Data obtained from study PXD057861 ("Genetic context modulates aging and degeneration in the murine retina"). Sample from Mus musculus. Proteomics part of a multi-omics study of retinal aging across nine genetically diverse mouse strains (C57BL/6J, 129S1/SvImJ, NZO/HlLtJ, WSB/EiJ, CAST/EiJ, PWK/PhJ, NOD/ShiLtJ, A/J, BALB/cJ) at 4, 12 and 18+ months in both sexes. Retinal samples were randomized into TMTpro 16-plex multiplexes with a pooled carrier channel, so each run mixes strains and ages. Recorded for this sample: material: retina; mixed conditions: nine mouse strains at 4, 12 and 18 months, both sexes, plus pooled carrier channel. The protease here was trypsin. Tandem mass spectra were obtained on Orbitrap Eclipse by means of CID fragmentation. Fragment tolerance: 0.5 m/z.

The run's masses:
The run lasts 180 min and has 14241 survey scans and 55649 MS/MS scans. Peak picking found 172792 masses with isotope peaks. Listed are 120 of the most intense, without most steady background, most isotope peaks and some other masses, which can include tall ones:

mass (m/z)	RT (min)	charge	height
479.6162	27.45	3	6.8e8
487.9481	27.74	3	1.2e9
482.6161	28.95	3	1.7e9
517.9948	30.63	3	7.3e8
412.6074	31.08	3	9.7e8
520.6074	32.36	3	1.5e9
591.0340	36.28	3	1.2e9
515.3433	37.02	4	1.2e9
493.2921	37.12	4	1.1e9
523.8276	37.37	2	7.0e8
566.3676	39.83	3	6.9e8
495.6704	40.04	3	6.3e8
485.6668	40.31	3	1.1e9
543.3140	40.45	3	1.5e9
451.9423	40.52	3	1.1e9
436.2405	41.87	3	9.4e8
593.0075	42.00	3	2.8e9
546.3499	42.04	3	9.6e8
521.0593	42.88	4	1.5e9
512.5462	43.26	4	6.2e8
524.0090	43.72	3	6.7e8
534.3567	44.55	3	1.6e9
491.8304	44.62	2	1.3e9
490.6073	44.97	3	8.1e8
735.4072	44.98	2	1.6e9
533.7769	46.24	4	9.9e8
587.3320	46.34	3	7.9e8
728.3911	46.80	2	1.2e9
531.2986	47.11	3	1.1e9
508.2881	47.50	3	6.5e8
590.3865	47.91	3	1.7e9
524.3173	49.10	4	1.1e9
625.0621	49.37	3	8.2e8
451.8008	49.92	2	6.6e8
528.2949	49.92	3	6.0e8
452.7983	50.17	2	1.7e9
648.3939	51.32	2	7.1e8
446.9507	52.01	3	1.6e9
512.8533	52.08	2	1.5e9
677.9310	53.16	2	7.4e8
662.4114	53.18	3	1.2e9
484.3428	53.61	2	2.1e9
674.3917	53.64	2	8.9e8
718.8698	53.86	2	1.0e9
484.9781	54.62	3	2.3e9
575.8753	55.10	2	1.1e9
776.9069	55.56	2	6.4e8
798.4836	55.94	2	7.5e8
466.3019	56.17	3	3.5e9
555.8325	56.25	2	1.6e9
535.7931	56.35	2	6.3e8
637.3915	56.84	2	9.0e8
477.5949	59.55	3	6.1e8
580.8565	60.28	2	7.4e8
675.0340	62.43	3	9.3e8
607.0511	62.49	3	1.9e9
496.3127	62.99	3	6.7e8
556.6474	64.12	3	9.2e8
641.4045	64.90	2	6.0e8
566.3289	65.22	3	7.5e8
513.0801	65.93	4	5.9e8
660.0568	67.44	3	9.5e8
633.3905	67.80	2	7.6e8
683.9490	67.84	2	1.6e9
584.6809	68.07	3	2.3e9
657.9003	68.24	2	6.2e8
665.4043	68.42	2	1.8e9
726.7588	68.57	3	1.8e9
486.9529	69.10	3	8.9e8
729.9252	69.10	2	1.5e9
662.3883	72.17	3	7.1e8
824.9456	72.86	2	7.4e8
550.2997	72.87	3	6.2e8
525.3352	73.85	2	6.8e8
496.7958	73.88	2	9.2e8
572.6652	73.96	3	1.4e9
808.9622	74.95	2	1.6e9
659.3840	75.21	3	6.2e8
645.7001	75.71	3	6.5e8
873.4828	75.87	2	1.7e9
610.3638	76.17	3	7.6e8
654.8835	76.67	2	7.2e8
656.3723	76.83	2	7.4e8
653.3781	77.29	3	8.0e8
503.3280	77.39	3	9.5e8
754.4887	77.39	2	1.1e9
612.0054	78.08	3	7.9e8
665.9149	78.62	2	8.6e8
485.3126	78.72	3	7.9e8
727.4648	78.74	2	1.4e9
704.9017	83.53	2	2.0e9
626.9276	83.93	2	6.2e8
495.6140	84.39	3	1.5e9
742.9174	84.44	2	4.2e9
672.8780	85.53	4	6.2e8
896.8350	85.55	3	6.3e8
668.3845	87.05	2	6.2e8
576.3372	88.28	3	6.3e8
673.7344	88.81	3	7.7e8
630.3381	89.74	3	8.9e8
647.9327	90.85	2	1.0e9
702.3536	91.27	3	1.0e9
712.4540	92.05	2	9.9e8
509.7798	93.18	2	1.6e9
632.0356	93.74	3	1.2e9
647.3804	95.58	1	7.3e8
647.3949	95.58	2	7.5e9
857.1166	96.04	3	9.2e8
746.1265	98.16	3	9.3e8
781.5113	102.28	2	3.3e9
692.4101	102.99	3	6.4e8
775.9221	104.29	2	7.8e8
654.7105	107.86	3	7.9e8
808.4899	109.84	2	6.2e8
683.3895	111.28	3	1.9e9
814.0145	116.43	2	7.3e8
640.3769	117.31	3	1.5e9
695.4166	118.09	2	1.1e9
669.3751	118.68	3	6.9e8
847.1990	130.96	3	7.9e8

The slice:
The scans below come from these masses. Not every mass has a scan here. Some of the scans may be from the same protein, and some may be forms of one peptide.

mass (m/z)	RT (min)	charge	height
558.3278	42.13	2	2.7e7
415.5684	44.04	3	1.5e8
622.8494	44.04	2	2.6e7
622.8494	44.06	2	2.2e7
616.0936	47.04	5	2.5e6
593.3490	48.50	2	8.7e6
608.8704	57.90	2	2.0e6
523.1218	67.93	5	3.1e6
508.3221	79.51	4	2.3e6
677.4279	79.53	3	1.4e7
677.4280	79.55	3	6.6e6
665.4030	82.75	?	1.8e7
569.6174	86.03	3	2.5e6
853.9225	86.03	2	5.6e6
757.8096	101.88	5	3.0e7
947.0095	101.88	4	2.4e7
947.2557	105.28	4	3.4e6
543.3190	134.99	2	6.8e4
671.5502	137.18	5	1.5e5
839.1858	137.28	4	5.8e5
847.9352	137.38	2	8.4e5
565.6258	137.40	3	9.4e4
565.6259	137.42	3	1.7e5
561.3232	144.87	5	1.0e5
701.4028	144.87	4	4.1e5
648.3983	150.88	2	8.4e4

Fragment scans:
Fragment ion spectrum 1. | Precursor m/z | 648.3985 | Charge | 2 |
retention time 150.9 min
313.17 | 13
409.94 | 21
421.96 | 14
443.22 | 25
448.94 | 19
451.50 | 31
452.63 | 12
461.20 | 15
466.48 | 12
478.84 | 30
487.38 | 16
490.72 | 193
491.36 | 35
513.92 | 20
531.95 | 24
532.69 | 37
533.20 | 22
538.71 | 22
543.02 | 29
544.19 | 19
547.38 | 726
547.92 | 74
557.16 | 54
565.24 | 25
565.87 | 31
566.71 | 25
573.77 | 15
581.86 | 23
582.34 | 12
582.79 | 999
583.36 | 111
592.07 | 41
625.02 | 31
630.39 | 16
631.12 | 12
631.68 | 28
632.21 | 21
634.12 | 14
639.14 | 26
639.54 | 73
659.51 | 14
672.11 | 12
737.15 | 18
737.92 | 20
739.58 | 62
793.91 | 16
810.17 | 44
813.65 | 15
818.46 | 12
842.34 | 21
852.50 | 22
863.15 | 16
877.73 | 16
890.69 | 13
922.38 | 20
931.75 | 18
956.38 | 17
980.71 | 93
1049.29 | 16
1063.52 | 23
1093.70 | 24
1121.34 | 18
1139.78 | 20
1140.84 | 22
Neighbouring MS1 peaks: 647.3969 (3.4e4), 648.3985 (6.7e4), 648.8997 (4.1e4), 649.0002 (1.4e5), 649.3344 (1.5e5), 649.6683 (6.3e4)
Peptide call: [+304.2071]-LSSFIGAIAI - 0.80 / other - 0.20
Identified fragments:
313.17 | 13 (unknown)
409.94 | 21 (unknown)
421.96 | 14 (unknown)
443.22 | 25 (unknown)
448.94 | 19 (unknown)
451.50 | 31 (unknown)
452.63 | 12 (unknown)
461.20 | 15 (unknown)
466.48 | 12 (unknown)
478.84 | 30 (unknown)
487.38 | 16 (unknown)
490.72 | 193 (unknown)
491.36 | 35 (unknown)
513.92 | 20 (unknown)
531.95 | 24 (unknown)
532.69 | 37 (unknown)
533.20 | 22 (unknown)
538.71 | 22 (unknown)
543.02 | 29 (unknown)
544.19 | 19 (unknown)
547.38 | 726 (unknown)
547.92 | 74 (unknown)
557.16 | 54 (unknown)
565.24 | 25 (unknown)
565.87 | 31 (unknown)
566.71 | 25 (unknown)
573.77 | 15 (unknown)
581.86 | 23 (unknown)
582.34 | 12 (unknown)
582.79 | 999 (unknown)
583.36 | 111 (unknown)
592.07 | 41 (unknown)
625.02 | 31 (unknown)
630.39 | 16 (unknown)
631.12 | 12 (unknown)
631.68 | 28 (unknown)
632.21 | 21 (unknown)
634.12 | 14 (unknown)
639.14 | 26 (unknown)
639.54 | 73 (p-H2O++)
659.51 | 14 (unknown)
672.11 | 12 (unknown)
737.15 | 18 (unknown)
737.92 | 20 (unknown)
739.58 | 62 (b4+)
793.91 | 16 (unknown)
810.17 | 44 (unknown)
813.65 | 15 (unknown)
818.46 | 12 (unknown)
842.34 | 21 (unknown)
852.50 | 22 (b5+)
863.15 | 16 (unknown)
877.73 | 16 (unknown)
890.69 | 13 (unknown)
922.38 | 20 (unknown)
931.75 | 18 (unknown)
956.38 | 17 (unknown)
980.71 | 93 (b7+)
1049.29 | 16 (unknown)
1063.52 | 23 (unknown)
1093.70 | 24 (b8+)
1121.34 | 18 (unknown)
1139.78 | 20 (unknown)
1140.84 | 22 (unknown)

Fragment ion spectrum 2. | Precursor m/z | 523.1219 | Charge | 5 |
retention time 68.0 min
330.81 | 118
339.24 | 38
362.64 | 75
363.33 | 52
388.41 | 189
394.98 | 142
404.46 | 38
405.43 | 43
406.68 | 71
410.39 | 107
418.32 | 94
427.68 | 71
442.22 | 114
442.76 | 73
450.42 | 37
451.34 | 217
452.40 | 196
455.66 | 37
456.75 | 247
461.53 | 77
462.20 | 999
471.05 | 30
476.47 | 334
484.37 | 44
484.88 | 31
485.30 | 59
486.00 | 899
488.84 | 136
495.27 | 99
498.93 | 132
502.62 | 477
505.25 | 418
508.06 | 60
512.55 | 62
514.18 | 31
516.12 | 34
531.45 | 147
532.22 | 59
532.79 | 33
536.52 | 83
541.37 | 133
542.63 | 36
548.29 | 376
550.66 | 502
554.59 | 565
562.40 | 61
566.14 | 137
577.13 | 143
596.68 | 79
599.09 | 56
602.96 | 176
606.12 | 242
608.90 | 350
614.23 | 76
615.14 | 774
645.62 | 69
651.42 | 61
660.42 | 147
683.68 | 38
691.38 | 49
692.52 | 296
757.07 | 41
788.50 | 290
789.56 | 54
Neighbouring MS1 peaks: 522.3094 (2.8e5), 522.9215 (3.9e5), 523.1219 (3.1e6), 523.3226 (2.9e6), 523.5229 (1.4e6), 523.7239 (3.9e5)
Peptide call: [+304.2071]-LLEQYK[+304.2071]EESK[+304.2071]K[+304.2071] - 0.99
Identified fragments:
330.81 | 118 (unknown)
339.24 | 38 (unknown)
362.64 | 75 (unknown)
363.33 | 52 (unknown)
388.41 | 189 (unknown)
394.98 | 142 (unknown)
404.46 | 38 (unknown)
405.43 | 43 (unknown)
406.68 | 71 (unknown)
410.39 | 107 (y5+++)
418.32 | 94 (b1+)
427.68 | 71 (unknown)
442.22 | 114 (unknown)
442.76 | 73 (unknown)
450.42 | 37 (unknown)
451.34 | 217 (y1+)
452.40 | 196 (unknown)
455.66 | 37 (unknown)
456.75 | 247 (unknown)
461.53 | 77 (unknown)
462.20 | 999 (unknown)
471.05 | 30 (unknown)
476.47 | 334 (b5++)
484.37 | 44 (unknown)
484.88 | 31 (unknown)
485.30 | 59 (unknown)
486.00 | 899 (y3++)
488.84 | 136 (unknown)
495.27 | 99 (unknown)
498.93 | 132 (unknown)
502.62 | 477 (unknown)
505.25 | 418 (unknown)
508.06 | 60 (unknown)
512.55 | 62 (unknown)
514.18 | 31 (unknown)
516.12 | 34 (unknown)
531.45 | 147 (b2+)
532.22 | 59 (unknown)
532.79 | 33 (unknown)
536.52 | 83 (unknown)
541.37 | 133 (unknown)
542.63 | 36 (unknown)
548.29 | 376 (unknown)
550.66 | 502 (y4++)
554.59 | 565 (y6+++)
562.40 | 61 (unknown)
566.14 | 137 (unknown)
577.13 | 143 (unknown)
596.68 | 79 (unknown)
599.09 | 56 (unknown)
602.96 | 176 (unknown)
606.12 | 242 (unknown)
608.90 | 350 (y7+++)
614.23 | 76 (unknown)
615.14 | 774 (y5++)
645.62 | 69 (unknown)
651.42 | 61 (unknown)
660.42 | 147 (b3+)
683.68 | 38 (unknown)
691.38 | 49 (unknown)
692.52 | 296 (b6++)
757.07 | 41 (unknown)
788.50 | 290 (b4+)
789.56 | 54 (b4+ 13C)

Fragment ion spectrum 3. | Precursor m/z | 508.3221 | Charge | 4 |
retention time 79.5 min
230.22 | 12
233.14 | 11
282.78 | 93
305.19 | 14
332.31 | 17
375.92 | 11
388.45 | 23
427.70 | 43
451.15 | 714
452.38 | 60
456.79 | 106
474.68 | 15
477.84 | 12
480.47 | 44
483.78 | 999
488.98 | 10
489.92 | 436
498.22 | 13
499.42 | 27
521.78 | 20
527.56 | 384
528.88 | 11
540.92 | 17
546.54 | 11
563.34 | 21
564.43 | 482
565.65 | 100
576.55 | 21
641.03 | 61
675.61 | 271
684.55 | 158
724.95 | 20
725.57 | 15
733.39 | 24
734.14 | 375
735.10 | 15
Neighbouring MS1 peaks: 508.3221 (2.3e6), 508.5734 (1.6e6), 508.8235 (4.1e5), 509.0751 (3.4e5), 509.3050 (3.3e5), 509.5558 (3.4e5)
Peptide call: [+304.2071]-LK[+304.2071]ETAESVLK[+304.2071] - 0.99
Identified fragments:
230.22 | 12 (unknown)
233.14 | 11 (unknown)
282.78 | 93 (y2++)
305.19 | 14 (unknown)
332.31 | 17 (unknown)
375.92 | 11 (unknown)
388.45 | 23 (unknown)
427.70 | 43 (unknown)
451.15 | 714 (y1+)
452.38 | 60 (unknown)
456.79 | 106 (unknown)
474.68 | 15 (unknown)
477.84 | 12 (unknown)
480.47 | 44 (unknown)
483.78 | 999 (unknown)
488.98 | 10 (unknown)
489.92 | 436 (unknown)
498.22 | 13 (unknown)
499.42 | 27 (unknown)
521.78 | 20 (unknown)
527.56 | 384 (unknown)
528.88 | 11 (unknown)
540.92 | 17 (unknown)
546.54 | 11 (unknown)
563.34 | 21 (unknown)
564.43 | 482 (y2+)
565.65 | 100 (unknown)
576.55 | 21 (b5++)
641.03 | 61 (b6++)
675.61 | 271 (b7-H2O++)
684.55 | 158 (b7++)
724.95 | 20 (unknown)
725.57 | 15 (unknown)
733.39 | 24 (y4-NH3+)
734.14 | 375 (b8++)
735.10 | 15 (unknown)

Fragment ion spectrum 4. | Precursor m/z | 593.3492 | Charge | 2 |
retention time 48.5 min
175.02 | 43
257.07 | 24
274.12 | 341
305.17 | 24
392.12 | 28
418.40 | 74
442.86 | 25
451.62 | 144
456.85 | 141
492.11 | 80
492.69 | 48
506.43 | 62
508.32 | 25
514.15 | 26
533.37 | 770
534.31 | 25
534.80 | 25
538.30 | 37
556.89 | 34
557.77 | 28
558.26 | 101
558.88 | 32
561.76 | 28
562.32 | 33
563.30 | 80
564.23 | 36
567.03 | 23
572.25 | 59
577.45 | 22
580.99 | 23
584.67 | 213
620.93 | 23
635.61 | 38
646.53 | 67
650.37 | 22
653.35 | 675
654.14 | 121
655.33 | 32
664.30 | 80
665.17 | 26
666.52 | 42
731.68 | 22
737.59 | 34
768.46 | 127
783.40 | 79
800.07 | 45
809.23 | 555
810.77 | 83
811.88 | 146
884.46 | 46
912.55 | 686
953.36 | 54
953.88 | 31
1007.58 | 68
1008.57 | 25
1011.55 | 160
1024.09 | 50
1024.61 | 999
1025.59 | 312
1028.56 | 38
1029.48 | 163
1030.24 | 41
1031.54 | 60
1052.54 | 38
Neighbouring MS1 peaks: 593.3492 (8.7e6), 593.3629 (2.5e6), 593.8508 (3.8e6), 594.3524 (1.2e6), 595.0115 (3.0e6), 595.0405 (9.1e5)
Peptide call: [+304.2071]-IDIHEVR - 0.98
Identified fragments:
175.02 | 43 (y1+)
257.07 | 24 (unknown)
274.12 | 341 (y2+)
305.17 | 24 (unknown)
392.12 | 28 (unknown)
418.40 | 74 (b1+)
442.86 | 25 (unknown)
451.62 | 144 (unknown)
456.85 | 141 (b5++)
492.11 | 80 (unknown)
492.69 | 48 (unknown)
506.43 | 62 (unknown)
508.32 | 25 (unknown)
514.15 | 26 (unknown)
533.37 | 770 (b2+)
534.31 | 25 (b2+ 13C)
534.80 | 25 (unknown)
538.30 | 37 (unknown)
556.89 | 34 (unknown)
557.77 | 28 (unknown)
558.26 | 101 (unknown)
558.88 | 32 (unknown)
561.76 | 28 (unknown)
562.32 | 33 (unknown)
563.30 | 80 (unknown)
564.23 | 36 (unknown)
567.03 | 23 (unknown)
572.25 | 59 (unknown)
577.45 | 22 (unknown)
580.99 | 23 (unknown)
584.67 | 213 (p-H2O++)
620.93 | 23 (unknown)
635.61 | 38 (unknown)
646.53 | 67 (b3+)
650.37 | 22 (unknown)
653.35 | 675 (y5+)
654.14 | 121 (unknown)
655.33 | 32 (unknown)
664.30 | 80 (unknown)
665.17 | 26 (unknown)
666.52 | 42 (unknown)
731.68 | 22 (unknown)
737.59 | 34 (unknown)
768.46 | 127 (y6+)
783.40 | 79 (b4+)
800.07 | 45 (unknown)
809.23 | 555 (unknown)
810.77 | 83 (unknown)
811.88 | 146 (unknown)
884.46 | 46 (unknown)
912.55 | 686 (b5+)
953.36 | 54 (unknown)
953.88 | 31 (unknown)
1007.58 | 68 (unknown)
1008.57 | 25 (unknown)
1011.55 | 160 (b6+)
1024.09 | 50 (unknown)
1024.61 | 999 (unknown)
1025.59 | 312 (unknown)
1028.56 | 38 (unknown)
1029.48 | 163 (unknown)
1030.24 | 41 (unknown)
1031.54 | 60 (unknown)
1052.54 | 38 (unknown)

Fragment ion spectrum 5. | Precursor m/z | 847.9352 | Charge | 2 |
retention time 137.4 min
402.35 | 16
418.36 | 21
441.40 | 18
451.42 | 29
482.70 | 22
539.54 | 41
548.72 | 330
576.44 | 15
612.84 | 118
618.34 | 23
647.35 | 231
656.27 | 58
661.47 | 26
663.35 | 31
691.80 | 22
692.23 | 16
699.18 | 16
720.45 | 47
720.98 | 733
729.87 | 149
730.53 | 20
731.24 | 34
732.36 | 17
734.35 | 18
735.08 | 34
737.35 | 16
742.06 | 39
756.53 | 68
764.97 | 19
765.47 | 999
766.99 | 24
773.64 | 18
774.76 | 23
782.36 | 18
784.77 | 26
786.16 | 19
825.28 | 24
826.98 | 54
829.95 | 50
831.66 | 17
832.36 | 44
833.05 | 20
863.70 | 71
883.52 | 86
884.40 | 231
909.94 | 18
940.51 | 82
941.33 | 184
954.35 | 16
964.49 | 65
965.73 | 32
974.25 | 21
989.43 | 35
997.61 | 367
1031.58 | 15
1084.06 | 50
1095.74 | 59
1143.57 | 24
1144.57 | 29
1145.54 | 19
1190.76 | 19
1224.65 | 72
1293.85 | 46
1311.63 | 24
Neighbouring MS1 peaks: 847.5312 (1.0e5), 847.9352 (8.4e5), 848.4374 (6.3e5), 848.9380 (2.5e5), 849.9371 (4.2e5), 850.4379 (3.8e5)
Peptide call: [+304.2071]-LSASSLTMESFAF - 0.90
Identified fragments:
402.35 | 16 (unknown)
418.36 | 21 (b1+)
441.40 | 18 (unknown)
451.42 | 29 (unknown)
482.70 | 22 (unknown)
539.54 | 41 (unknown)
548.72 | 330 (unknown)
576.44 | 15 (unknown)
612.84 | 118 (unknown)
618.34 | 23 (unknown)
647.35 | 231 (unknown)
656.27 | 58 (unknown)
661.47 | 26 (unknown)
663.35 | 31 (b4+)
691.80 | 22 (unknown)
692.23 | 16 (unknown)
699.18 | 16 (unknown)
720.45 | 47 (unknown)
720.98 | 733 (unknown)
729.87 | 149 (unknown)
730.53 | 20 (unknown)
731.24 | 34 (y6+)
732.36 | 17 (unknown)
734.35 | 18 (unknown)
735.08 | 34 (unknown)
737.35 | 16 (unknown)
742.06 | 39 (unknown)
756.53 | 68 (unknown)
764.97 | 19 (unknown)
765.47 | 999 (unknown)
766.99 | 24 (unknown)
773.64 | 18 (unknown)
774.76 | 23 (unknown)
782.36 | 18 (unknown)
784.77 | 26 (unknown)
786.16 | 19 (unknown)
825.28 | 24 (unknown)
826.98 | 54 (unknown)
829.95 | 50 (unknown)
831.66 | 17 (unknown)
832.36 | 44 (y7+)
833.05 | 20 (unknown)
863.70 | 71 (b6+)
883.52 | 86 (unknown)
884.40 | 231 (unknown)
909.94 | 18 (unknown)
940.51 | 82 (unknown)
941.33 | 184 (unknown)
954.35 | 16 (unknown)
964.49 | 65 (b7+)
965.73 | 32 (unknown)
974.25 | 21 (unknown)
989.43 | 35 (unknown)
997.61 | 367 (unknown)
1031.58 | 15 (unknown)
1084.06 | 50 (unknown)
1095.74 | 59 (b8+)
1143.57 | 24 (unknown)
1144.57 | 29 (unknown)
1145.54 | 19 (unknown)
1190.76 | 19 (unknown)
1224.65 | 72 (b9+)
1293.85 | 46 (unknown)
1311.63 | 24 (b10+)

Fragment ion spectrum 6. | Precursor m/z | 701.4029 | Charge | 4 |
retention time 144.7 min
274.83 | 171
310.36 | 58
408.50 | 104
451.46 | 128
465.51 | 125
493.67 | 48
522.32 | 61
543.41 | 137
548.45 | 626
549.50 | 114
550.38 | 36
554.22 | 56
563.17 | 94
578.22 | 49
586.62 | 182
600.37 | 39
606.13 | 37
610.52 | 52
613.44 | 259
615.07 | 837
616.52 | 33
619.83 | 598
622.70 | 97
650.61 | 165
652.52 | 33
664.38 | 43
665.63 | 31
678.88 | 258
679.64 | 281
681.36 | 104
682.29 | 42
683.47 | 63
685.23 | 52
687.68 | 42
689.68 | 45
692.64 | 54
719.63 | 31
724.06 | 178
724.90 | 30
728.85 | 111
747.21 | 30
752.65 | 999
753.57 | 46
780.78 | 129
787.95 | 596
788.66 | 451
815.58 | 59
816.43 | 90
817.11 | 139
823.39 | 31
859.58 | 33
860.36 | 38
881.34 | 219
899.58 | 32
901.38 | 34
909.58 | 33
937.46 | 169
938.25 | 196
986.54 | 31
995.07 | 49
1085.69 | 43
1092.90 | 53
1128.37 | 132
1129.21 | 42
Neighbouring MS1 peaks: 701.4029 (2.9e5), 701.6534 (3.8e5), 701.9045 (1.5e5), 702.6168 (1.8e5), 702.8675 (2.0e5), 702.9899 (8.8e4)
Peptide call: [+304.2071]-GVPVAEEVSALFAGELNPVAPK[+304.2071] - 0.99
Identified fragments:
274.83 | 171 (y2++)
310.36 | 58 (unknown)
408.50 | 104 (y5++)
451.46 | 128 (y1+)
465.51 | 125 (y6++)
493.67 | 48 (unknown)
522.32 | 61 (unknown)
543.41 | 137 (unknown)
548.45 | 626 (y2+)
549.50 | 114 (y2+ 13C)
550.38 | 36 (unknown)
554.22 | 56 (unknown)
563.17 | 94 (unknown)
578.22 | 49 (unknown)
586.62 | 182 (y8++)
600.37 | 39 (unknown)
606.13 | 37 (unknown)
610.52 | 52 (unknown)
613.44 | 259 (unknown)
615.07 | 837 (y9++)
616.52 | 33 (unknown)
619.83 | 598 (y3+)
622.70 | 97 (b10++)
650.61 | 165 (y10++)
652.52 | 33 (unknown)
664.38 | 43 (unknown)
665.63 | 31 (unknown)
678.88 | 258 (unknown)
679.64 | 281 (unknown)
681.36 | 104 (unknown)
682.29 | 42 (unknown)
683.47 | 63 (unknown)
685.23 | 52 (unknown)
687.68 | 42 (unknown)
689.68 | 45 (unknown)
692.64 | 54 (unknown)
719.63 | 31 (unknown)
724.06 | 178 (y11++)
724.90 | 30 (unknown)
728.85 | 111 (b5+)
747.21 | 30 (unknown)
752.65 | 999 (b12++)
753.57 | 46 (unknown)
780.78 | 129 (y12++)
787.95 | 596 (b13++)
788.66 | 451 (unknown)
815.58 | 59 (unknown)
816.43 | 90 (y13++)
817.11 | 139 (unknown)
823.39 | 31 (unknown)
859.58 | 33 (unknown)
860.36 | 38 (unknown)
881.34 | 219 (b15++)
899.58 | 32 (unknown)
901.38 | 34 (unknown)
909.58 | 33 (unknown)
937.46 | 169 (unknown)
938.25 | 196 (unknown)
986.54 | 31 (unknown)
995.07 | 49 (unknown)
1085.69 | 43 (b8+)
1092.90 | 53 (b19++)
1128.37 | 132 (b20++)
1129.21 | 42 (unknown)

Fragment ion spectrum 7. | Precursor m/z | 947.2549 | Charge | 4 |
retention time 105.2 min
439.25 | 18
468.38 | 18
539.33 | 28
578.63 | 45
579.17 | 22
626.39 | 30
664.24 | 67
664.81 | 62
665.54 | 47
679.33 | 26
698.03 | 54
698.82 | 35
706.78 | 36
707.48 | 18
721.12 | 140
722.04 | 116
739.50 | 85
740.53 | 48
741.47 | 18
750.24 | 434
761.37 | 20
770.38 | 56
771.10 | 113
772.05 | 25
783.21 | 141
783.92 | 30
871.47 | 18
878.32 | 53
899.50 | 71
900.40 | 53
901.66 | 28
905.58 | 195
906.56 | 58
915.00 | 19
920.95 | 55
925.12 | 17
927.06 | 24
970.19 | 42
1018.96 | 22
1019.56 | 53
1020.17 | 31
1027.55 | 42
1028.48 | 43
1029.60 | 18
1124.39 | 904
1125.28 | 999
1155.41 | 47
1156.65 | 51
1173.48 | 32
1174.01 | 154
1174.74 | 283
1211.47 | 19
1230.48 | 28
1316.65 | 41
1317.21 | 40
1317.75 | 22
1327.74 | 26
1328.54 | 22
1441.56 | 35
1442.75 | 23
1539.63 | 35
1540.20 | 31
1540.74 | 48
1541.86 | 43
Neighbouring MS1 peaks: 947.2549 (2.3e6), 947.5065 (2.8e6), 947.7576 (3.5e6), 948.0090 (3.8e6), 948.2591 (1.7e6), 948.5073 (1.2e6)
Peptide call: [+304.2071]-YASIC[+57.0215]QQN[+0.9840]GIVPIVEPEILPDGDHDLK[+304.2071]R - 0.70 / [+304.2071]-YASIC[+57.0215]Q[+0.9840]QNGIVPIVEPEILPDGDHDLK[+304.2071]R - 0.10 / [+304.2071]-YASIC[+57.0215]QQ[+0.9840]NGIVPIVEPEILPDGDHDLK[+304.2071]R - 0.05
The doubt is over which residue is modified.
Identified fragments (first sequence):
439.25 | 18 (unknown)
468.38 | 18 (unknown)
539.33 | 28 (b2+)
578.63 | 45 (unknown)
579.17 | 22 (unknown)
626.39 | 30 (b3+)
664.24 | 67 (unknown)
664.81 | 62 (unknown)
665.54 | 47 (unknown)
679.33 | 26 (unknown)
698.03 | 54 (unknown)
698.82 | 35 (unknown)
706.78 | 36 (unknown)
707.48 | 18 (unknown)
721.12 | 140 (b10++)
722.04 | 116 (unknown)
739.50 | 85 (b4+)
740.53 | 48 (b4+ 13C)
741.47 | 18 (unknown)
750.24 | 434 (y17+++)
761.37 | 20 (unknown)
770.38 | 56 (unknown)
771.10 | 113 (unknown)
772.05 | 25 (unknown)
783.21 | 141 (y18+++ or y11-H2O++)
783.92 | 30 (unknown)
871.47 | 18 (unknown)
878.32 | 53 (unknown)
899.50 | 71 (b5+)
900.40 | 53 (unknown)
901.66 | 28 (unknown)
905.58 | 195 (unknown)
906.56 | 58 (unknown)
915.00 | 19 (unknown)
920.95 | 55 (unknown)
925.12 | 17 (unknown)
927.06 | 24 (unknown)
970.19 | 42 (unknown)
1018.96 | 22 (y15++)
1019.56 | 53 (unknown)
1020.17 | 31 (unknown)
1027.55 | 42 (b6+)
1028.48 | 43 (unknown)
1029.60 | 18 (unknown)
1124.39 | 904 (y17++)
1125.28 | 999 (unknown)
1155.41 | 47 (unknown)
1156.65 | 51 (unknown)
1173.48 | 32 (unknown)
1174.01 | 154 (y18++)
1174.74 | 283 (unknown)
1211.47 | 19 (unknown)
1230.48 | 28 (y19++)
1316.65 | 41 (unknown)
1317.21 | 40 (unknown)
1317.75 | 22 (unknown)
1327.74 | 26 (b9+)
1328.54 | 22 (b9+ 13C)
1441.56 | 35 (unknown)
1442.75 | 23 (unknown)
1539.63 | 35 (unknown)
1540.20 | 31 (unknown)
1540.74 | 48 (unknown)
1541.86 | 43 (unknown)

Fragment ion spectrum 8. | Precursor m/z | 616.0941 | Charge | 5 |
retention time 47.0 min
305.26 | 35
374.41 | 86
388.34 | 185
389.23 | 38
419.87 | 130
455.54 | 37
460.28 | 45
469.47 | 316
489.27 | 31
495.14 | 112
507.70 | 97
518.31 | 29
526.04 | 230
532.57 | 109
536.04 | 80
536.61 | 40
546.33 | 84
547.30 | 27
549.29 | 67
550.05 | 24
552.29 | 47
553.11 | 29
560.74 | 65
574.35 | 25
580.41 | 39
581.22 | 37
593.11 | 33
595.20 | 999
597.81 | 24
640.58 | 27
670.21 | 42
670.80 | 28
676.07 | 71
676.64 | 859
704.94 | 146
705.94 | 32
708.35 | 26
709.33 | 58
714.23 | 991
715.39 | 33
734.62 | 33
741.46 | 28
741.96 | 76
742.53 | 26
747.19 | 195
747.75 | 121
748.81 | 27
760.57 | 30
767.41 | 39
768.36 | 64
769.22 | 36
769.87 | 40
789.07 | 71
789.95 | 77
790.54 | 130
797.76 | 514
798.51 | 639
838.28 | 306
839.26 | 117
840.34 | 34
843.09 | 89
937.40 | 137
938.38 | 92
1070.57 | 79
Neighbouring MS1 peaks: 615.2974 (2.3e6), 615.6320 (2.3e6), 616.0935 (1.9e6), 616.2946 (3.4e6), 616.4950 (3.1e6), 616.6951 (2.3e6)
Peptide call: [+304.2071]-DEC[+57.0215]EVLK[+304.2071]GEEEDHVDHDQER - 0.99
Identified fragments:
305.26 | 35 (unknown)
374.41 | 86 (unknown)
388.34 | 185 (unknown)
389.23 | 38 (unknown)
419.87 | 130 (unknown)
455.54 | 37 (unknown)
460.28 | 45 (unknown)
469.47 | 316 (unknown)
489.27 | 31 (unknown)
495.14 | 112 (unknown)
507.70 | 97 (unknown)
518.31 | 29 (unknown)
526.04 | 230 (unknown)
532.57 | 109 (y13+++)
536.04 | 80 (unknown)
536.61 | 40 (unknown)
546.33 | 84 (unknown)
547.30 | 27 (unknown)
549.29 | 67 (b2+)
550.05 | 24 (unknown)
552.29 | 47 (unknown)
553.11 | 29 (unknown)
560.74 | 65 (unknown)
574.35 | 25 (unknown)
580.41 | 39 (unknown)
581.22 | 37 (unknown)
593.11 | 33 (unknown)
595.20 | 999 (unknown)
597.81 | 24 (unknown)
640.58 | 27 (unknown)
670.21 | 42 (unknown)
670.80 | 28 (unknown)
676.07 | 71 (unknown)
676.64 | 859 (y14+++)
704.94 | 146 (y11++)
705.94 | 32 (unknown)
708.35 | 26 (unknown)
709.33 | 58 (b3+)
714.23 | 991 (y15+++)
715.39 | 33 (unknown)
734.62 | 33 (unknown)
741.46 | 28 (unknown)
741.96 | 76 (unknown)
742.53 | 26 (unknown)
747.19 | 195 (y16+++)
747.75 | 121 (unknown)
748.81 | 27 (unknown)
760.57 | 30 (unknown)
767.41 | 39 (unknown)
768.36 | 64 (unknown)
769.22 | 36 (unknown)
769.87 | 40 (unknown)
789.07 | 71 (unknown)
789.95 | 77 (unknown)
790.54 | 130 (unknown)
797.76 | 514 (y13++)
798.51 | 639 (unknown)
838.28 | 306 (b4+)
839.26 | 117 (b4+ 13C)
840.34 | 34 (unknown)
843.09 | 89 (unknown)
937.40 | 137 (b5+)
938.38 | 92 (b5+ 13C)
1070.57 | 79 (y15++)

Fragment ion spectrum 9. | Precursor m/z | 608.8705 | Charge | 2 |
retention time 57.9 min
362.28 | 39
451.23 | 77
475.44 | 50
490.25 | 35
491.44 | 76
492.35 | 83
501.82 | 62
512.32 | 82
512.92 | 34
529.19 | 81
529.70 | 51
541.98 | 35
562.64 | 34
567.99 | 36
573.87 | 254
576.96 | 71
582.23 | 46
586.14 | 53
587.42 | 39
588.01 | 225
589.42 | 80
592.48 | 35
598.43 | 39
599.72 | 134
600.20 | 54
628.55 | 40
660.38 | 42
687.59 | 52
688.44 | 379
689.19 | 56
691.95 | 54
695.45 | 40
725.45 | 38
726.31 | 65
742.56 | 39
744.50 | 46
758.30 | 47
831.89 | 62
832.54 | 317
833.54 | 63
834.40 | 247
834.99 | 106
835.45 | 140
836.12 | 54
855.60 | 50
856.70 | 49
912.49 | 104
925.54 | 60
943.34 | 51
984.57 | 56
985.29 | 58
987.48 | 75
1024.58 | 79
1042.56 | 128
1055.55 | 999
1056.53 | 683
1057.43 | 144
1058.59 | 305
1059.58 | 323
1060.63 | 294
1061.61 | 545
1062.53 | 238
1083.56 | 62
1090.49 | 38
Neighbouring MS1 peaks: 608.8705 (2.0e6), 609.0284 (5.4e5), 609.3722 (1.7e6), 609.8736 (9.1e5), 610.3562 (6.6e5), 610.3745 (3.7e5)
Peptide call: [+304.2071]-GLNVPASVR - 0.90
Identified fragments:
362.28 | 39 (b1+)
451.23 | 77 (unknown)
475.44 | 50 (b2+)
490.25 | 35 (unknown)
491.44 | 76 (unknown)
492.35 | 83 (unknown)
501.82 | 62 (unknown)
512.32 | 82 (y5-NH3+)
512.92 | 34 (unknown)
529.19 | 81 (y5+)
529.70 | 51 (unknown)
541.98 | 35 (unknown)
562.64 | 34 (unknown)
567.99 | 36 (unknown)
573.87 | 254 (unknown)
576.96 | 71 (unknown)
582.23 | 46 (unknown)
586.14 | 53 (unknown)
587.42 | 39 (unknown)
588.01 | 225 (unknown)
589.42 | 80 (b3+)
592.48 | 35 (unknown)
598.43 | 39 (unknown)
599.72 | 134 (p-H2O++)
600.20 | 54 (unknown)
628.55 | 40 (unknown)
660.38 | 42 (unknown)
687.59 | 52 (unknown)
688.44 | 379 (b4+)
689.19 | 56 (unknown)
691.95 | 54 (unknown)
695.45 | 40 (unknown)
725.45 | 38 (y7-NH3+)
726.31 | 65 (unknown)
742.56 | 39 (unknown)
744.50 | 46 (unknown)
758.30 | 47 (unknown)
831.89 | 62 (unknown)
832.54 | 317 (unknown)
833.54 | 63 (unknown)
834.40 | 247 (unknown)
834.99 | 106 (unknown)
835.45 | 140 (unknown)
836.12 | 54 (unknown)
855.60 | 50 (y8+)
856.70 | 49 (unknown)
912.49 | 104 (unknown)
925.54 | 60 (b7-H2O+)
943.34 | 51 (unknown)
984.57 | 56 (unknown)
985.29 | 58 (unknown)
987.48 | 75 (unknown)
1024.58 | 79 (b8-H2O+)
1042.56 | 128 (b8+)
1055.55 | 999 (unknown)
1056.53 | 683 (unknown)
1057.43 | 144 (unknown)
1058.59 | 305 (unknown)
1059.58 | 323 (unknown)
1060.63 | 294 (unknown)
1061.61 | 545 (unknown)
1062.53 | 238 (unknown)
1083.56 | 62 (unknown)
1090.49 | 38 (unknown)

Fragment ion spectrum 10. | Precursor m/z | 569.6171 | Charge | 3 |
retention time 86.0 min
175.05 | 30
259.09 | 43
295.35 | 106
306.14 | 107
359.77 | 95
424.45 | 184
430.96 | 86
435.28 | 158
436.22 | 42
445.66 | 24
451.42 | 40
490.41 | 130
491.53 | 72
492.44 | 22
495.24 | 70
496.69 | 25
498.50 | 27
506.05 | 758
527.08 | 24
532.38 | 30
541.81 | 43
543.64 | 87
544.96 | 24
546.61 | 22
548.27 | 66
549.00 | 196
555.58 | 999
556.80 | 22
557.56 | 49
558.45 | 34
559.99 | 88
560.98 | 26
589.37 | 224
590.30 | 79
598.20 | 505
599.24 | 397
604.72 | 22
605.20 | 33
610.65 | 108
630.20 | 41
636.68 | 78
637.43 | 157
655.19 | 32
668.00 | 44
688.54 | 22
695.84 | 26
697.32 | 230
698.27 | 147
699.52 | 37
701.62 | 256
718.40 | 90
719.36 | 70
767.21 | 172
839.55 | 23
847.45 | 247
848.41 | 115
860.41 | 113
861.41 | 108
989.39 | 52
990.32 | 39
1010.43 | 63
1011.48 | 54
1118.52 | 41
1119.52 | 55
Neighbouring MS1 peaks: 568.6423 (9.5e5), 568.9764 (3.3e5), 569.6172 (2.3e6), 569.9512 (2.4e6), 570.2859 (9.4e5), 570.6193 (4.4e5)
Peptide call: [+304.2071]-NAVEEYVYEMR - 0.99
Identified fragments:
175.05 | 30 (y1+)
259.09 | 43 (unknown)
295.35 | 106 (b3++)
306.14 | 107 (y2+)
359.77 | 95 (b4++)
424.45 | 184 (b5++)
430.96 | 86 (y6++)
435.28 | 158 (y3+)
436.22 | 42 (y3+ 13C)
445.66 | 24 (unknown)
451.42 | 40 (unknown)
490.41 | 130 (b2+)
491.53 | 72 (unknown)
492.44 | 22 (unknown)
495.24 | 70 (y7++)
496.69 | 25 (unknown)
498.50 | 27 (unknown)
506.05 | 758 (b6++)
527.08 | 24 (unknown)
532.38 | 30 (unknown)
541.81 | 43 (unknown)
543.64 | 87 (unknown)
544.96 | 24 (unknown)
546.61 | 22 (unknown)
548.27 | 66 (unknown)
549.00 | 196 (unknown)
555.58 | 999 (b7++)
556.80 | 22 (unknown)
557.56 | 49 (unknown)
558.45 | 34 (unknown)
559.99 | 88 (y8++)
560.98 | 26 (unknown)
589.37 | 224 (b3+)
590.30 | 79 (b3+ 13C)
598.20 | 505 (y4+)
599.24 | 397 (unknown)
604.72 | 22 (unknown)
605.20 | 33 (unknown)
610.65 | 108 (unknown)
630.20 | 41 (unknown)
636.68 | 78 (unknown)
637.43 | 157 (unknown)
655.19 | 32 (unknown)
668.00 | 44 (unknown)
688.54 | 22 (unknown)
695.84 | 26 (unknown)
697.32 | 230 (y5+)
698.27 | 147 (unknown)
699.52 | 37 (unknown)
701.62 | 256 (b9++)
718.40 | 90 (b4+)
719.36 | 70 (unknown)
767.21 | 172 (b10++)
839.55 | 23 (unknown)
847.45 | 247 (b5+)
848.41 | 115 (b5+ 13C)
860.41 | 113 (y6+)
861.41 | 108 (unknown)
989.39 | 52 (y7+)
990.32 | 39 (y7+ 13C)
1010.43 | 63 (b6+)
1011.48 | 54 (unknown)
1118.52 | 41 (y8+)
1119.52 | 55 (unknown)

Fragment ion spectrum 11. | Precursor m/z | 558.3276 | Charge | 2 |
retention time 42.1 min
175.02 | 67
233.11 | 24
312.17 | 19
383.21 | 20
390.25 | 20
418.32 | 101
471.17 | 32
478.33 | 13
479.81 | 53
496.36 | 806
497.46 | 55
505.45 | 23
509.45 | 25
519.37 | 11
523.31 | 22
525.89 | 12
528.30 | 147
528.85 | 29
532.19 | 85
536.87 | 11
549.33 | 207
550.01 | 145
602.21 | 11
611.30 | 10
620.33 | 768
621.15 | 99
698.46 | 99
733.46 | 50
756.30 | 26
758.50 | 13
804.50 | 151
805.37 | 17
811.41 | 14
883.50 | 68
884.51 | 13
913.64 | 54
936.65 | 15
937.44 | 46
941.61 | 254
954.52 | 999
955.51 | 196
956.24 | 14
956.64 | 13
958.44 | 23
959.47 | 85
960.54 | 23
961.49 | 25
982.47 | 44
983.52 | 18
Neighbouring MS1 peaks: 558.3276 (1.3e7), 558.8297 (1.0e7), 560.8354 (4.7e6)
Peptide call: [+304.2071]-LSDIAHR - 0.99
Identified fragments:
175.02 | 67 (y1+)
233.11 | 24 (unknown)
312.17 | 19 (y2+)
383.21 | 20 (y3+)
390.25 | 20 (unknown)
418.32 | 101 (b1+)
471.17 | 32 (unknown)
478.33 | 13 (unknown)
479.81 | 53 (unknown)
496.36 | 806 (y4+)
497.46 | 55 (y4+ 13C)
505.45 | 23 (b2+)
509.45 | 25 (unknown)
519.37 | 11 (unknown)
523.31 | 22 (unknown)
525.89 | 12 (unknown)
528.30 | 147 (unknown)
528.85 | 29 (unknown)
532.19 | 85 (unknown)
536.87 | 11 (unknown)
549.33 | 207 (p-H2O++)
550.01 | 145 (unknown)
602.21 | 11 (unknown)
611.30 | 10 (unknown)
620.33 | 768 (b3+)
621.15 | 99 (b3+ 13C)
698.46 | 99 (y6+)
733.46 | 50 (b4+)
756.30 | 26 (unknown)
758.50 | 13 (unknown)
804.50 | 151 (b5+)
805.37 | 17 (b5+ 13C)
811.41 | 14 (unknown)
883.50 | 68 (unknown)
884.51 | 13 (unknown)
913.64 | 54 (a6+)
936.65 | 15 (unknown)
937.44 | 46 (unknown)
941.61 | 254 (b6+)
954.52 | 999 (unknown)
955.51 | 196 (unknown)
956.24 | 14 (unknown)
956.64 | 13 (unknown)
958.44 | 23 (unknown)
959.47 | 85 (unknown)
960.54 | 23 (unknown)
961.49 | 25 (unknown)
982.47 | 44 (unknown)
983.52 | 18 (unknown)

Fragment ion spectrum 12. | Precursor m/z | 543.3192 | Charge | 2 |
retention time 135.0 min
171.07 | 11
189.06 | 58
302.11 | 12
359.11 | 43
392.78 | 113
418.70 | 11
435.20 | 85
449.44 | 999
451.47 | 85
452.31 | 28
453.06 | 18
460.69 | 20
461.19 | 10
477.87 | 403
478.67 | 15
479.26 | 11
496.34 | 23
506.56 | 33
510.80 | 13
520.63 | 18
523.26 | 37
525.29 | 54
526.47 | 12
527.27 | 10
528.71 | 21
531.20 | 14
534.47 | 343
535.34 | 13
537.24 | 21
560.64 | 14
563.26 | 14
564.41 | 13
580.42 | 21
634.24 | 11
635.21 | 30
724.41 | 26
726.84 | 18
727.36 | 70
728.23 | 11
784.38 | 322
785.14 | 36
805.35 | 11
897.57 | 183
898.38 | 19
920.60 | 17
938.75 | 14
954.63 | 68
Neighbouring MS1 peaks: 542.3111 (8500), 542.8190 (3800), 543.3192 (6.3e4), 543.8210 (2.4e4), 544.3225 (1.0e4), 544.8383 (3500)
Peptide call: [+304.2071]-FAGFGIGL - 0.99
Identified fragments:
171.07 | 11 (unknown)
189.06 | 58 (y2+)
302.11 | 12 (unknown)
359.11 | 43 (y4+)
392.78 | 113 (unknown)
418.70 | 11 (unknown)
435.20 | 85 (unknown)
449.44 | 999 (unknown)
451.47 | 85 (unknown)
452.31 | 28 (unknown)
453.06 | 18 (unknown)
460.69 | 20 (unknown)
461.19 | 10 (unknown)
477.87 | 403 (unknown)
478.67 | 15 (unknown)
479.26 | 11 (unknown)
496.34 | 23 (unknown)
506.56 | 33 (unknown)
510.80 | 13 (unknown)
520.63 | 18 (unknown)
523.26 | 37 (b2+)
525.29 | 54 (unknown)
526.47 | 12 (unknown)
527.27 | 10 (unknown)
528.71 | 21 (unknown)
531.20 | 14 (unknown)
534.47 | 343 (p-H2O++)
535.34 | 13 (unknown)
537.24 | 21 (unknown)
560.64 | 14 (unknown)
563.26 | 14 (unknown)
564.41 | 13 (unknown)
580.42 | 21 (b3+)
634.24 | 11 (unknown)
635.21 | 30 (unknown)
724.41 | 26 (unknown)
726.84 | 18 (unknown)
727.36 | 70 (b4+)
728.23 | 11 (b4+ 13C)
784.38 | 322 (b5+)
785.14 | 36 (unknown)
805.35 | 11 (unknown)
897.57 | 183 (b6+)
898.38 | 19 (b6+ 13C)
920.60 | 17 (unknown)
938.75 | 14 (unknown)
954.63 | 68 (b7+)

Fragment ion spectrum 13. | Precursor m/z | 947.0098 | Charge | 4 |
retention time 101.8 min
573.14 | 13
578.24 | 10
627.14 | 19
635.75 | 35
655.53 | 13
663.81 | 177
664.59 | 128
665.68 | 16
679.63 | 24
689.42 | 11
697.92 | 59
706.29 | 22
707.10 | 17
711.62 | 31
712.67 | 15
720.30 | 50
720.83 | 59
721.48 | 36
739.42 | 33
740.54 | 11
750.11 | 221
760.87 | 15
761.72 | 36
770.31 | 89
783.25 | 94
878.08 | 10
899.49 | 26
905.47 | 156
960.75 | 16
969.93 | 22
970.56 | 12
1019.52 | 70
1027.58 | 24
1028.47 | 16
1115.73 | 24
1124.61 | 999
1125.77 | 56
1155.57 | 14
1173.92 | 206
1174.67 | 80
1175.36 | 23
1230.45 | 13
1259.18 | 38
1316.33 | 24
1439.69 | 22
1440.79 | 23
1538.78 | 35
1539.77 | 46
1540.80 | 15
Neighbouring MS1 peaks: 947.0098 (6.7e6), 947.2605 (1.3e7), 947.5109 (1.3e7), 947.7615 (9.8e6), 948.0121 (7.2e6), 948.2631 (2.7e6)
Peptide call: [+304.2071]-YASIC[+57.0215]QQNGIVPIVEPEILPDGDHDLK[+304.2071]R - 0.90
Identified fragments:
573.14 | 13 (unknown)
578.24 | 10 (unknown)
627.14 | 19 (unknown)
635.75 | 35 (unknown)
655.53 | 13 (unknown)
663.81 | 177 (b9++)
664.59 | 128 (unknown)
665.68 | 16 (unknown)
679.63 | 24 (unknown)
689.42 | 11 (unknown)
697.92 | 59 (unknown)
706.29 | 22 (unknown)
707.10 | 17 (unknown)
711.62 | 31 (unknown)
712.67 | 15 (unknown)
720.30 | 50 (unknown)
720.83 | 59 (unknown)
721.48 | 36 (unknown)
739.42 | 33 (b4+)
740.54 | 11 (b4+ 13C)
750.11 | 221 (y17+++)
760.87 | 15 (unknown)
761.72 | 36 (unknown)
770.31 | 89 (b11++)
783.25 | 94 (y18+++ or y11-H2O++)
878.08 | 10 (unknown)
899.49 | 26 (b5+)
905.47 | 156 (y13++)
960.75 | 16 (unknown)
969.93 | 22 (unknown)
970.56 | 12 (unknown)
1019.52 | 70 (unknown)
1027.58 | 24 (b6+)
1028.47 | 16 (b6+ 13C)
1115.73 | 24 (unknown)
1124.61 | 999 (y17++)
1125.77 | 56 (unknown)
1155.57 | 14 (unknown)
1173.92 | 206 (y18++)
1174.67 | 80 (unknown)
1175.36 | 23 (unknown)
1230.45 | 13 (unknown)
1259.18 | 38 (unknown)
1316.33 | 24 (unknown)
1439.69 | 22 (b10+)
1440.79 | 23 (b10+ 13C)
1538.78 | 35 (b11+)
1539.77 | 46 (unknown)
1540.80 | 15 (unknown)

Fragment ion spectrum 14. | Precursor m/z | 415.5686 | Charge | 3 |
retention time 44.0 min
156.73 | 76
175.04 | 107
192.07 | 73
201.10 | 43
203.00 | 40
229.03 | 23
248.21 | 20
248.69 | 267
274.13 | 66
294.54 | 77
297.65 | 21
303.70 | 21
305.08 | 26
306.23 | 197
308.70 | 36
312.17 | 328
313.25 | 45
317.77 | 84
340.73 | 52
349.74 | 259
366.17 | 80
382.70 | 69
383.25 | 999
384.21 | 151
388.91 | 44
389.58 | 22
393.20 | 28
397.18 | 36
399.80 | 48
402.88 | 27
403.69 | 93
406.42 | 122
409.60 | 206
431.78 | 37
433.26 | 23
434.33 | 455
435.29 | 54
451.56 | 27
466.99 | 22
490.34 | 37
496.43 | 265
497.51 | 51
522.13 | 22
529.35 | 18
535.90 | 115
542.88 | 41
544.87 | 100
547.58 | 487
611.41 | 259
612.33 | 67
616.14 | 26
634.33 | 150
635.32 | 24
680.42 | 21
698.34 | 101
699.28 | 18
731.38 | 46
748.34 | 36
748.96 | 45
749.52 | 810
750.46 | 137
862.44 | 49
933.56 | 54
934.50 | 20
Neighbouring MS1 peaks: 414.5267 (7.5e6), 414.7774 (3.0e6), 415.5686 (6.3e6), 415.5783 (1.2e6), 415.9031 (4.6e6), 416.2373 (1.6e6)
Against scan 11, the neutral mass is about 129.04 Da heavier. Recurring here: scan 11's y1+, y2+, y3+, y4+ and y6+. Shifted by that mass: that scan's b1+ to 547.58 (b2+ here), b2+ to 634.33 (b3+ here), b3+ to 749.52 (b4+ here), b4+ to 862.44 (b5+ here), b5+ to 933.56 (b6+ here).
Peptide call: [+304.2071]-ELSDIAHR - 0.99
Identified fragments:
156.73 | 76 (unknown)
175.04 | 107 (y1+)
192.07 | 73 (unknown)
201.10 | 43 (unknown)
203.00 | 40 (unknown)
229.03 | 23 (unknown)
248.21 | 20 (unknown)
248.69 | 267 (y4++)
274.13 | 66 (unknown)
294.54 | 77 (unknown)
297.65 | 21 (unknown)
303.70 | 21 (unknown)
305.08 | 26 (unknown)
306.23 | 197 (y5++)
308.70 | 36 (unknown)
312.17 | 328 (y2+)
313.25 | 45 (unknown)
317.77 | 84 (b3++)
340.73 | 52 (unknown)
349.74 | 259 (y6++)
366.17 | 80 (unknown)
382.70 | 69 (unknown)
383.25 | 999 (y3+)
384.21 | 151 (y3+ 13C)
388.91 | 44 (unknown)
389.58 | 22 (unknown)
393.20 | 28 (unknown)
397.18 | 36 (unknown)
399.80 | 48 (unknown)
402.88 | 27 (unknown)
403.69 | 93 (unknown)
406.42 | 122 (y7++ or a1+)
409.60 | 206 (p-H2O+++)
431.78 | 37 (unknown)
433.26 | 23 (unknown)
434.33 | 455 (b1+)
435.29 | 54 (b1+ 13C)
451.56 | 27 (unknown)
466.99 | 22 (unknown)
490.34 | 37 (unknown)
496.43 | 265 (y4+)
497.51 | 51 (y4+ 13C)
522.13 | 22 (unknown)
529.35 | 18 (b2-H2O+)
535.90 | 115 (b7++)
542.88 | 41 (unknown)
544.87 | 100 (unknown)
547.58 | 487 (b2+)
611.41 | 259 (y5+)
612.33 | 67 (y5+ 13C)
616.14 | 26 (unknown)
634.33 | 150 (b3+)
635.32 | 24 (b3+ 13C)
680.42 | 21 (unknown)
698.34 | 101 (y6+)
699.28 | 18 (y6+ 13C)
731.38 | 46 (unknown)
748.34 | 36 (unknown)
748.96 | 45 (unknown)
749.52 | 810 (b4+)
750.46 | 137 (b4+ 13C)
862.44 | 49 (b5+)
933.56 | 54 (b6+)
934.50 | 20 (b6+ 13C)

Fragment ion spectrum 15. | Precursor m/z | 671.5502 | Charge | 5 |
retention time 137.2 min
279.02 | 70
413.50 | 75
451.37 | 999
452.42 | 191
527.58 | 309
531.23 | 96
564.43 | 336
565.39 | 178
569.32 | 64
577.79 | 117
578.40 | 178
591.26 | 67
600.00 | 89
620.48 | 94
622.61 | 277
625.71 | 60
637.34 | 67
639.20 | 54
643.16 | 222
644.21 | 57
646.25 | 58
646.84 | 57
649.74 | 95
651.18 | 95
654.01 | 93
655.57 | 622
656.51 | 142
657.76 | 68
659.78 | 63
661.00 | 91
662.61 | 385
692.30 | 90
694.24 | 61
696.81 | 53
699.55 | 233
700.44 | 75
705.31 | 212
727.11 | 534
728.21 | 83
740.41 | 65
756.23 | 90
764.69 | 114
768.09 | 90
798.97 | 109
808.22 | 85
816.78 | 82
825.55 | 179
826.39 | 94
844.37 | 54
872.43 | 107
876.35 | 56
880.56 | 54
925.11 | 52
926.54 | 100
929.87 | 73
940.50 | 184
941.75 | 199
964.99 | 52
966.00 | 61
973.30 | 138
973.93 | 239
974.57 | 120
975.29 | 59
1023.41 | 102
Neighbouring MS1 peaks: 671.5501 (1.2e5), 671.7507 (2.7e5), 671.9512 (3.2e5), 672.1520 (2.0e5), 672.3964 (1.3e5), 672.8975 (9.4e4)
Peptide call: [+304.2071]-ILMYDITNEESFNAVQDWSTQIK[+304.2071] - 0.99
Identified fragments:
279.02 | 70 (unknown)
413.50 | 75 (unknown)
451.37 | 999 (y1+)
452.42 | 191 (y1+ 13C)
527.58 | 309 (b6++)
531.23 | 96 (unknown)
564.43 | 336 (y2+)
565.39 | 178 (unknown)
569.32 | 64 (unknown)
577.79 | 117 (unknown)
578.40 | 178 (unknown)
591.26 | 67 (unknown)
600.00 | 89 (unknown)
620.48 | 94 (unknown)
622.61 | 277 (unknown)
625.71 | 60 (unknown)
637.34 | 67 (unknown)
639.20 | 54 (unknown)
643.16 | 222 (unknown)
644.21 | 57 (unknown)
646.25 | 58 (unknown)
646.84 | 57 (unknown)
649.74 | 95 (unknown)
651.18 | 95 (unknown)
654.01 | 93 (unknown)
655.57 | 622 (y8++)
656.51 | 142 (unknown)
657.76 | 68 (unknown)
659.78 | 63 (unknown)
661.00 | 91 (unknown)
662.61 | 385 (b3+)
692.30 | 90 (unknown)
694.24 | 61 (unknown)
696.81 | 53 (unknown)
699.55 | 233 (unknown)
700.44 | 75 (unknown)
705.31 | 212 (unknown)
727.11 | 534 (unknown)
728.21 | 83 (unknown)
740.41 | 65 (y10++)
756.23 | 90 (unknown)
764.69 | 114 (unknown)
768.09 | 90 (unknown)
798.97 | 109 (unknown)
808.22 | 85 (unknown)
816.78 | 82 (unknown)
825.55 | 179 (b4+)
826.39 | 94 (b4+ 13C)
844.37 | 54 (unknown)
872.43 | 107 (unknown)
876.35 | 56 (unknown)
880.56 | 54 (y5+)
925.11 | 52 (unknown)
926.54 | 100 (unknown)
929.87 | 73 (unknown)
940.50 | 184 (b5+)
941.75 | 199 (unknown)
964.99 | 52 (unknown)
966.00 | 61 (unknown)
973.30 | 138 (unknown)
973.93 | 239 (unknown)
974.57 | 120 (unknown)
975.29 | 59 (unknown)
1023.41 | 102 (unknown)

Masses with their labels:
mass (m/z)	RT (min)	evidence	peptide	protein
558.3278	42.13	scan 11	[+304.2071]-LSDIAHR	Aldoa
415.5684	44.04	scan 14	[+304.2071]-ELSDIAHR	Aldoa
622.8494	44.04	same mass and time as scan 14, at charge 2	[+304.2071]-ELSDIAHR	Aldoa
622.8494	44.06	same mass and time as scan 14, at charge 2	[+304.2071]-ELSDIAHR	Aldoa
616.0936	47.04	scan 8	[+304.2071]-DEC[+57.0215]EVLK[+304.2071]GEEEDHVDHDQER	Ap3d1
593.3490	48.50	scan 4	[+304.2071]-IDIHEVR	Hnrnpu
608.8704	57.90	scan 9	[+304.2071]-GLNVPASVR	Uqcrfs1
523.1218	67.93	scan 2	[+304.2071]-LLEQYK[+304.2071]EESK[+304.2071]K[+304.2071]	Hnrnpu
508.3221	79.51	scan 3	[+304.2071]-LK[+304.2071]ETAESVLK[+304.2071]	Hspa4
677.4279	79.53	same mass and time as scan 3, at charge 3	[+304.2071]-LK[+304.2071]ETAESVLK[+304.2071]	Hspa4
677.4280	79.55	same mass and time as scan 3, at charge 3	[+304.2071]-LK[+304.2071]ETAESVLK[+304.2071]	Hspa4
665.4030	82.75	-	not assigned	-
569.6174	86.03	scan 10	[+304.2071]-NAVEEYVYEMR	Hspa4
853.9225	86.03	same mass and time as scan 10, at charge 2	[+304.2071]-NAVEEYVYEMR	Hspa4
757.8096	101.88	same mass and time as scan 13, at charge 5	[+304.2071]-YASIC[+57.0215]QQNGIVPIVEPEILPDGDHDLK[+304.2071]R	Aldoa (or a close relative)
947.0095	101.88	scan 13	[+304.2071]-YASIC[+57.0215]QQNGIVPIVEPEILPDGDHDLK[+304.2071]R	Aldoa (or a close relative)
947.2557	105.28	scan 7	[+304.2071]-YASIC[+57.0215]QQN[+0.9840]GIVPIVEPEILPDGDHDLK[+304.2071]R (site uncertain)	Aldoa (or a close relative)
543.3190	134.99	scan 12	[+304.2071]-FAGFGIGL	Slc25a46
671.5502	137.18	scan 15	[+304.2071]-ILMYDITNEESFNAVQDWSTQIK[+304.2071]	Rab3a (or a close relative)
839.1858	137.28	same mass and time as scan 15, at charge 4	[+304.2071]-ILMYDITNEESFNAVQDWSTQIK[+304.2071]	Rab3a (or a close relative)
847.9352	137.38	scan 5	[+304.2071]-LSASSLTMESFAF	Hnrnpu
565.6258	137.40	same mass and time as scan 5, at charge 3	[+304.2071]-LSASSLTMESFAF	Hnrnpu
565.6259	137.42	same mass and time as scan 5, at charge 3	[+304.2071]-LSASSLTMESFAF	Hnrnpu
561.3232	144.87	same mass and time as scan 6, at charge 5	[+304.2071]-GVPVAEEVSALFAGELNPVAPK[+304.2071]	Ap3d1
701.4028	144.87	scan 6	[+304.2071]-GVPVAEEVSALFAGELNPVAPK[+304.2071]	Ap3d1
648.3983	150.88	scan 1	[+304.2071]-LSSFIGAIAI (uncertain)	Cct2, if the peptide is right

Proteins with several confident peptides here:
- Scans 2, 4 and 5: 3 peptides of Heterogeneous nuclear ribonucleoprotein U (Hnrnpu, Q8VEK3). These scans cover residues 282-294, 330-336 and 641-651 of its 800 residues.
- Scans 3 and 10: 2 peptides of Heat shock 70 kDa protein 4 (Hspa4, Q61316). These scans cover residues 125-134 and 620-630 of its 841 residues.
- Scans 6 and 8: 2 peptides of AP-3 complex subunit delta-1 (Ap3d1, O54774). These scans cover residues 589-610 and 896-915 of its 1199 residues.
- Scans 7, 11, 13 and 14: 3 peptides of Fructose-bisphosphate aldolase A (Aldoa, P05064). These scans cover residues 15-22 and 174-201 of its 364 residues. 1 of the peptides could also come from a close relative.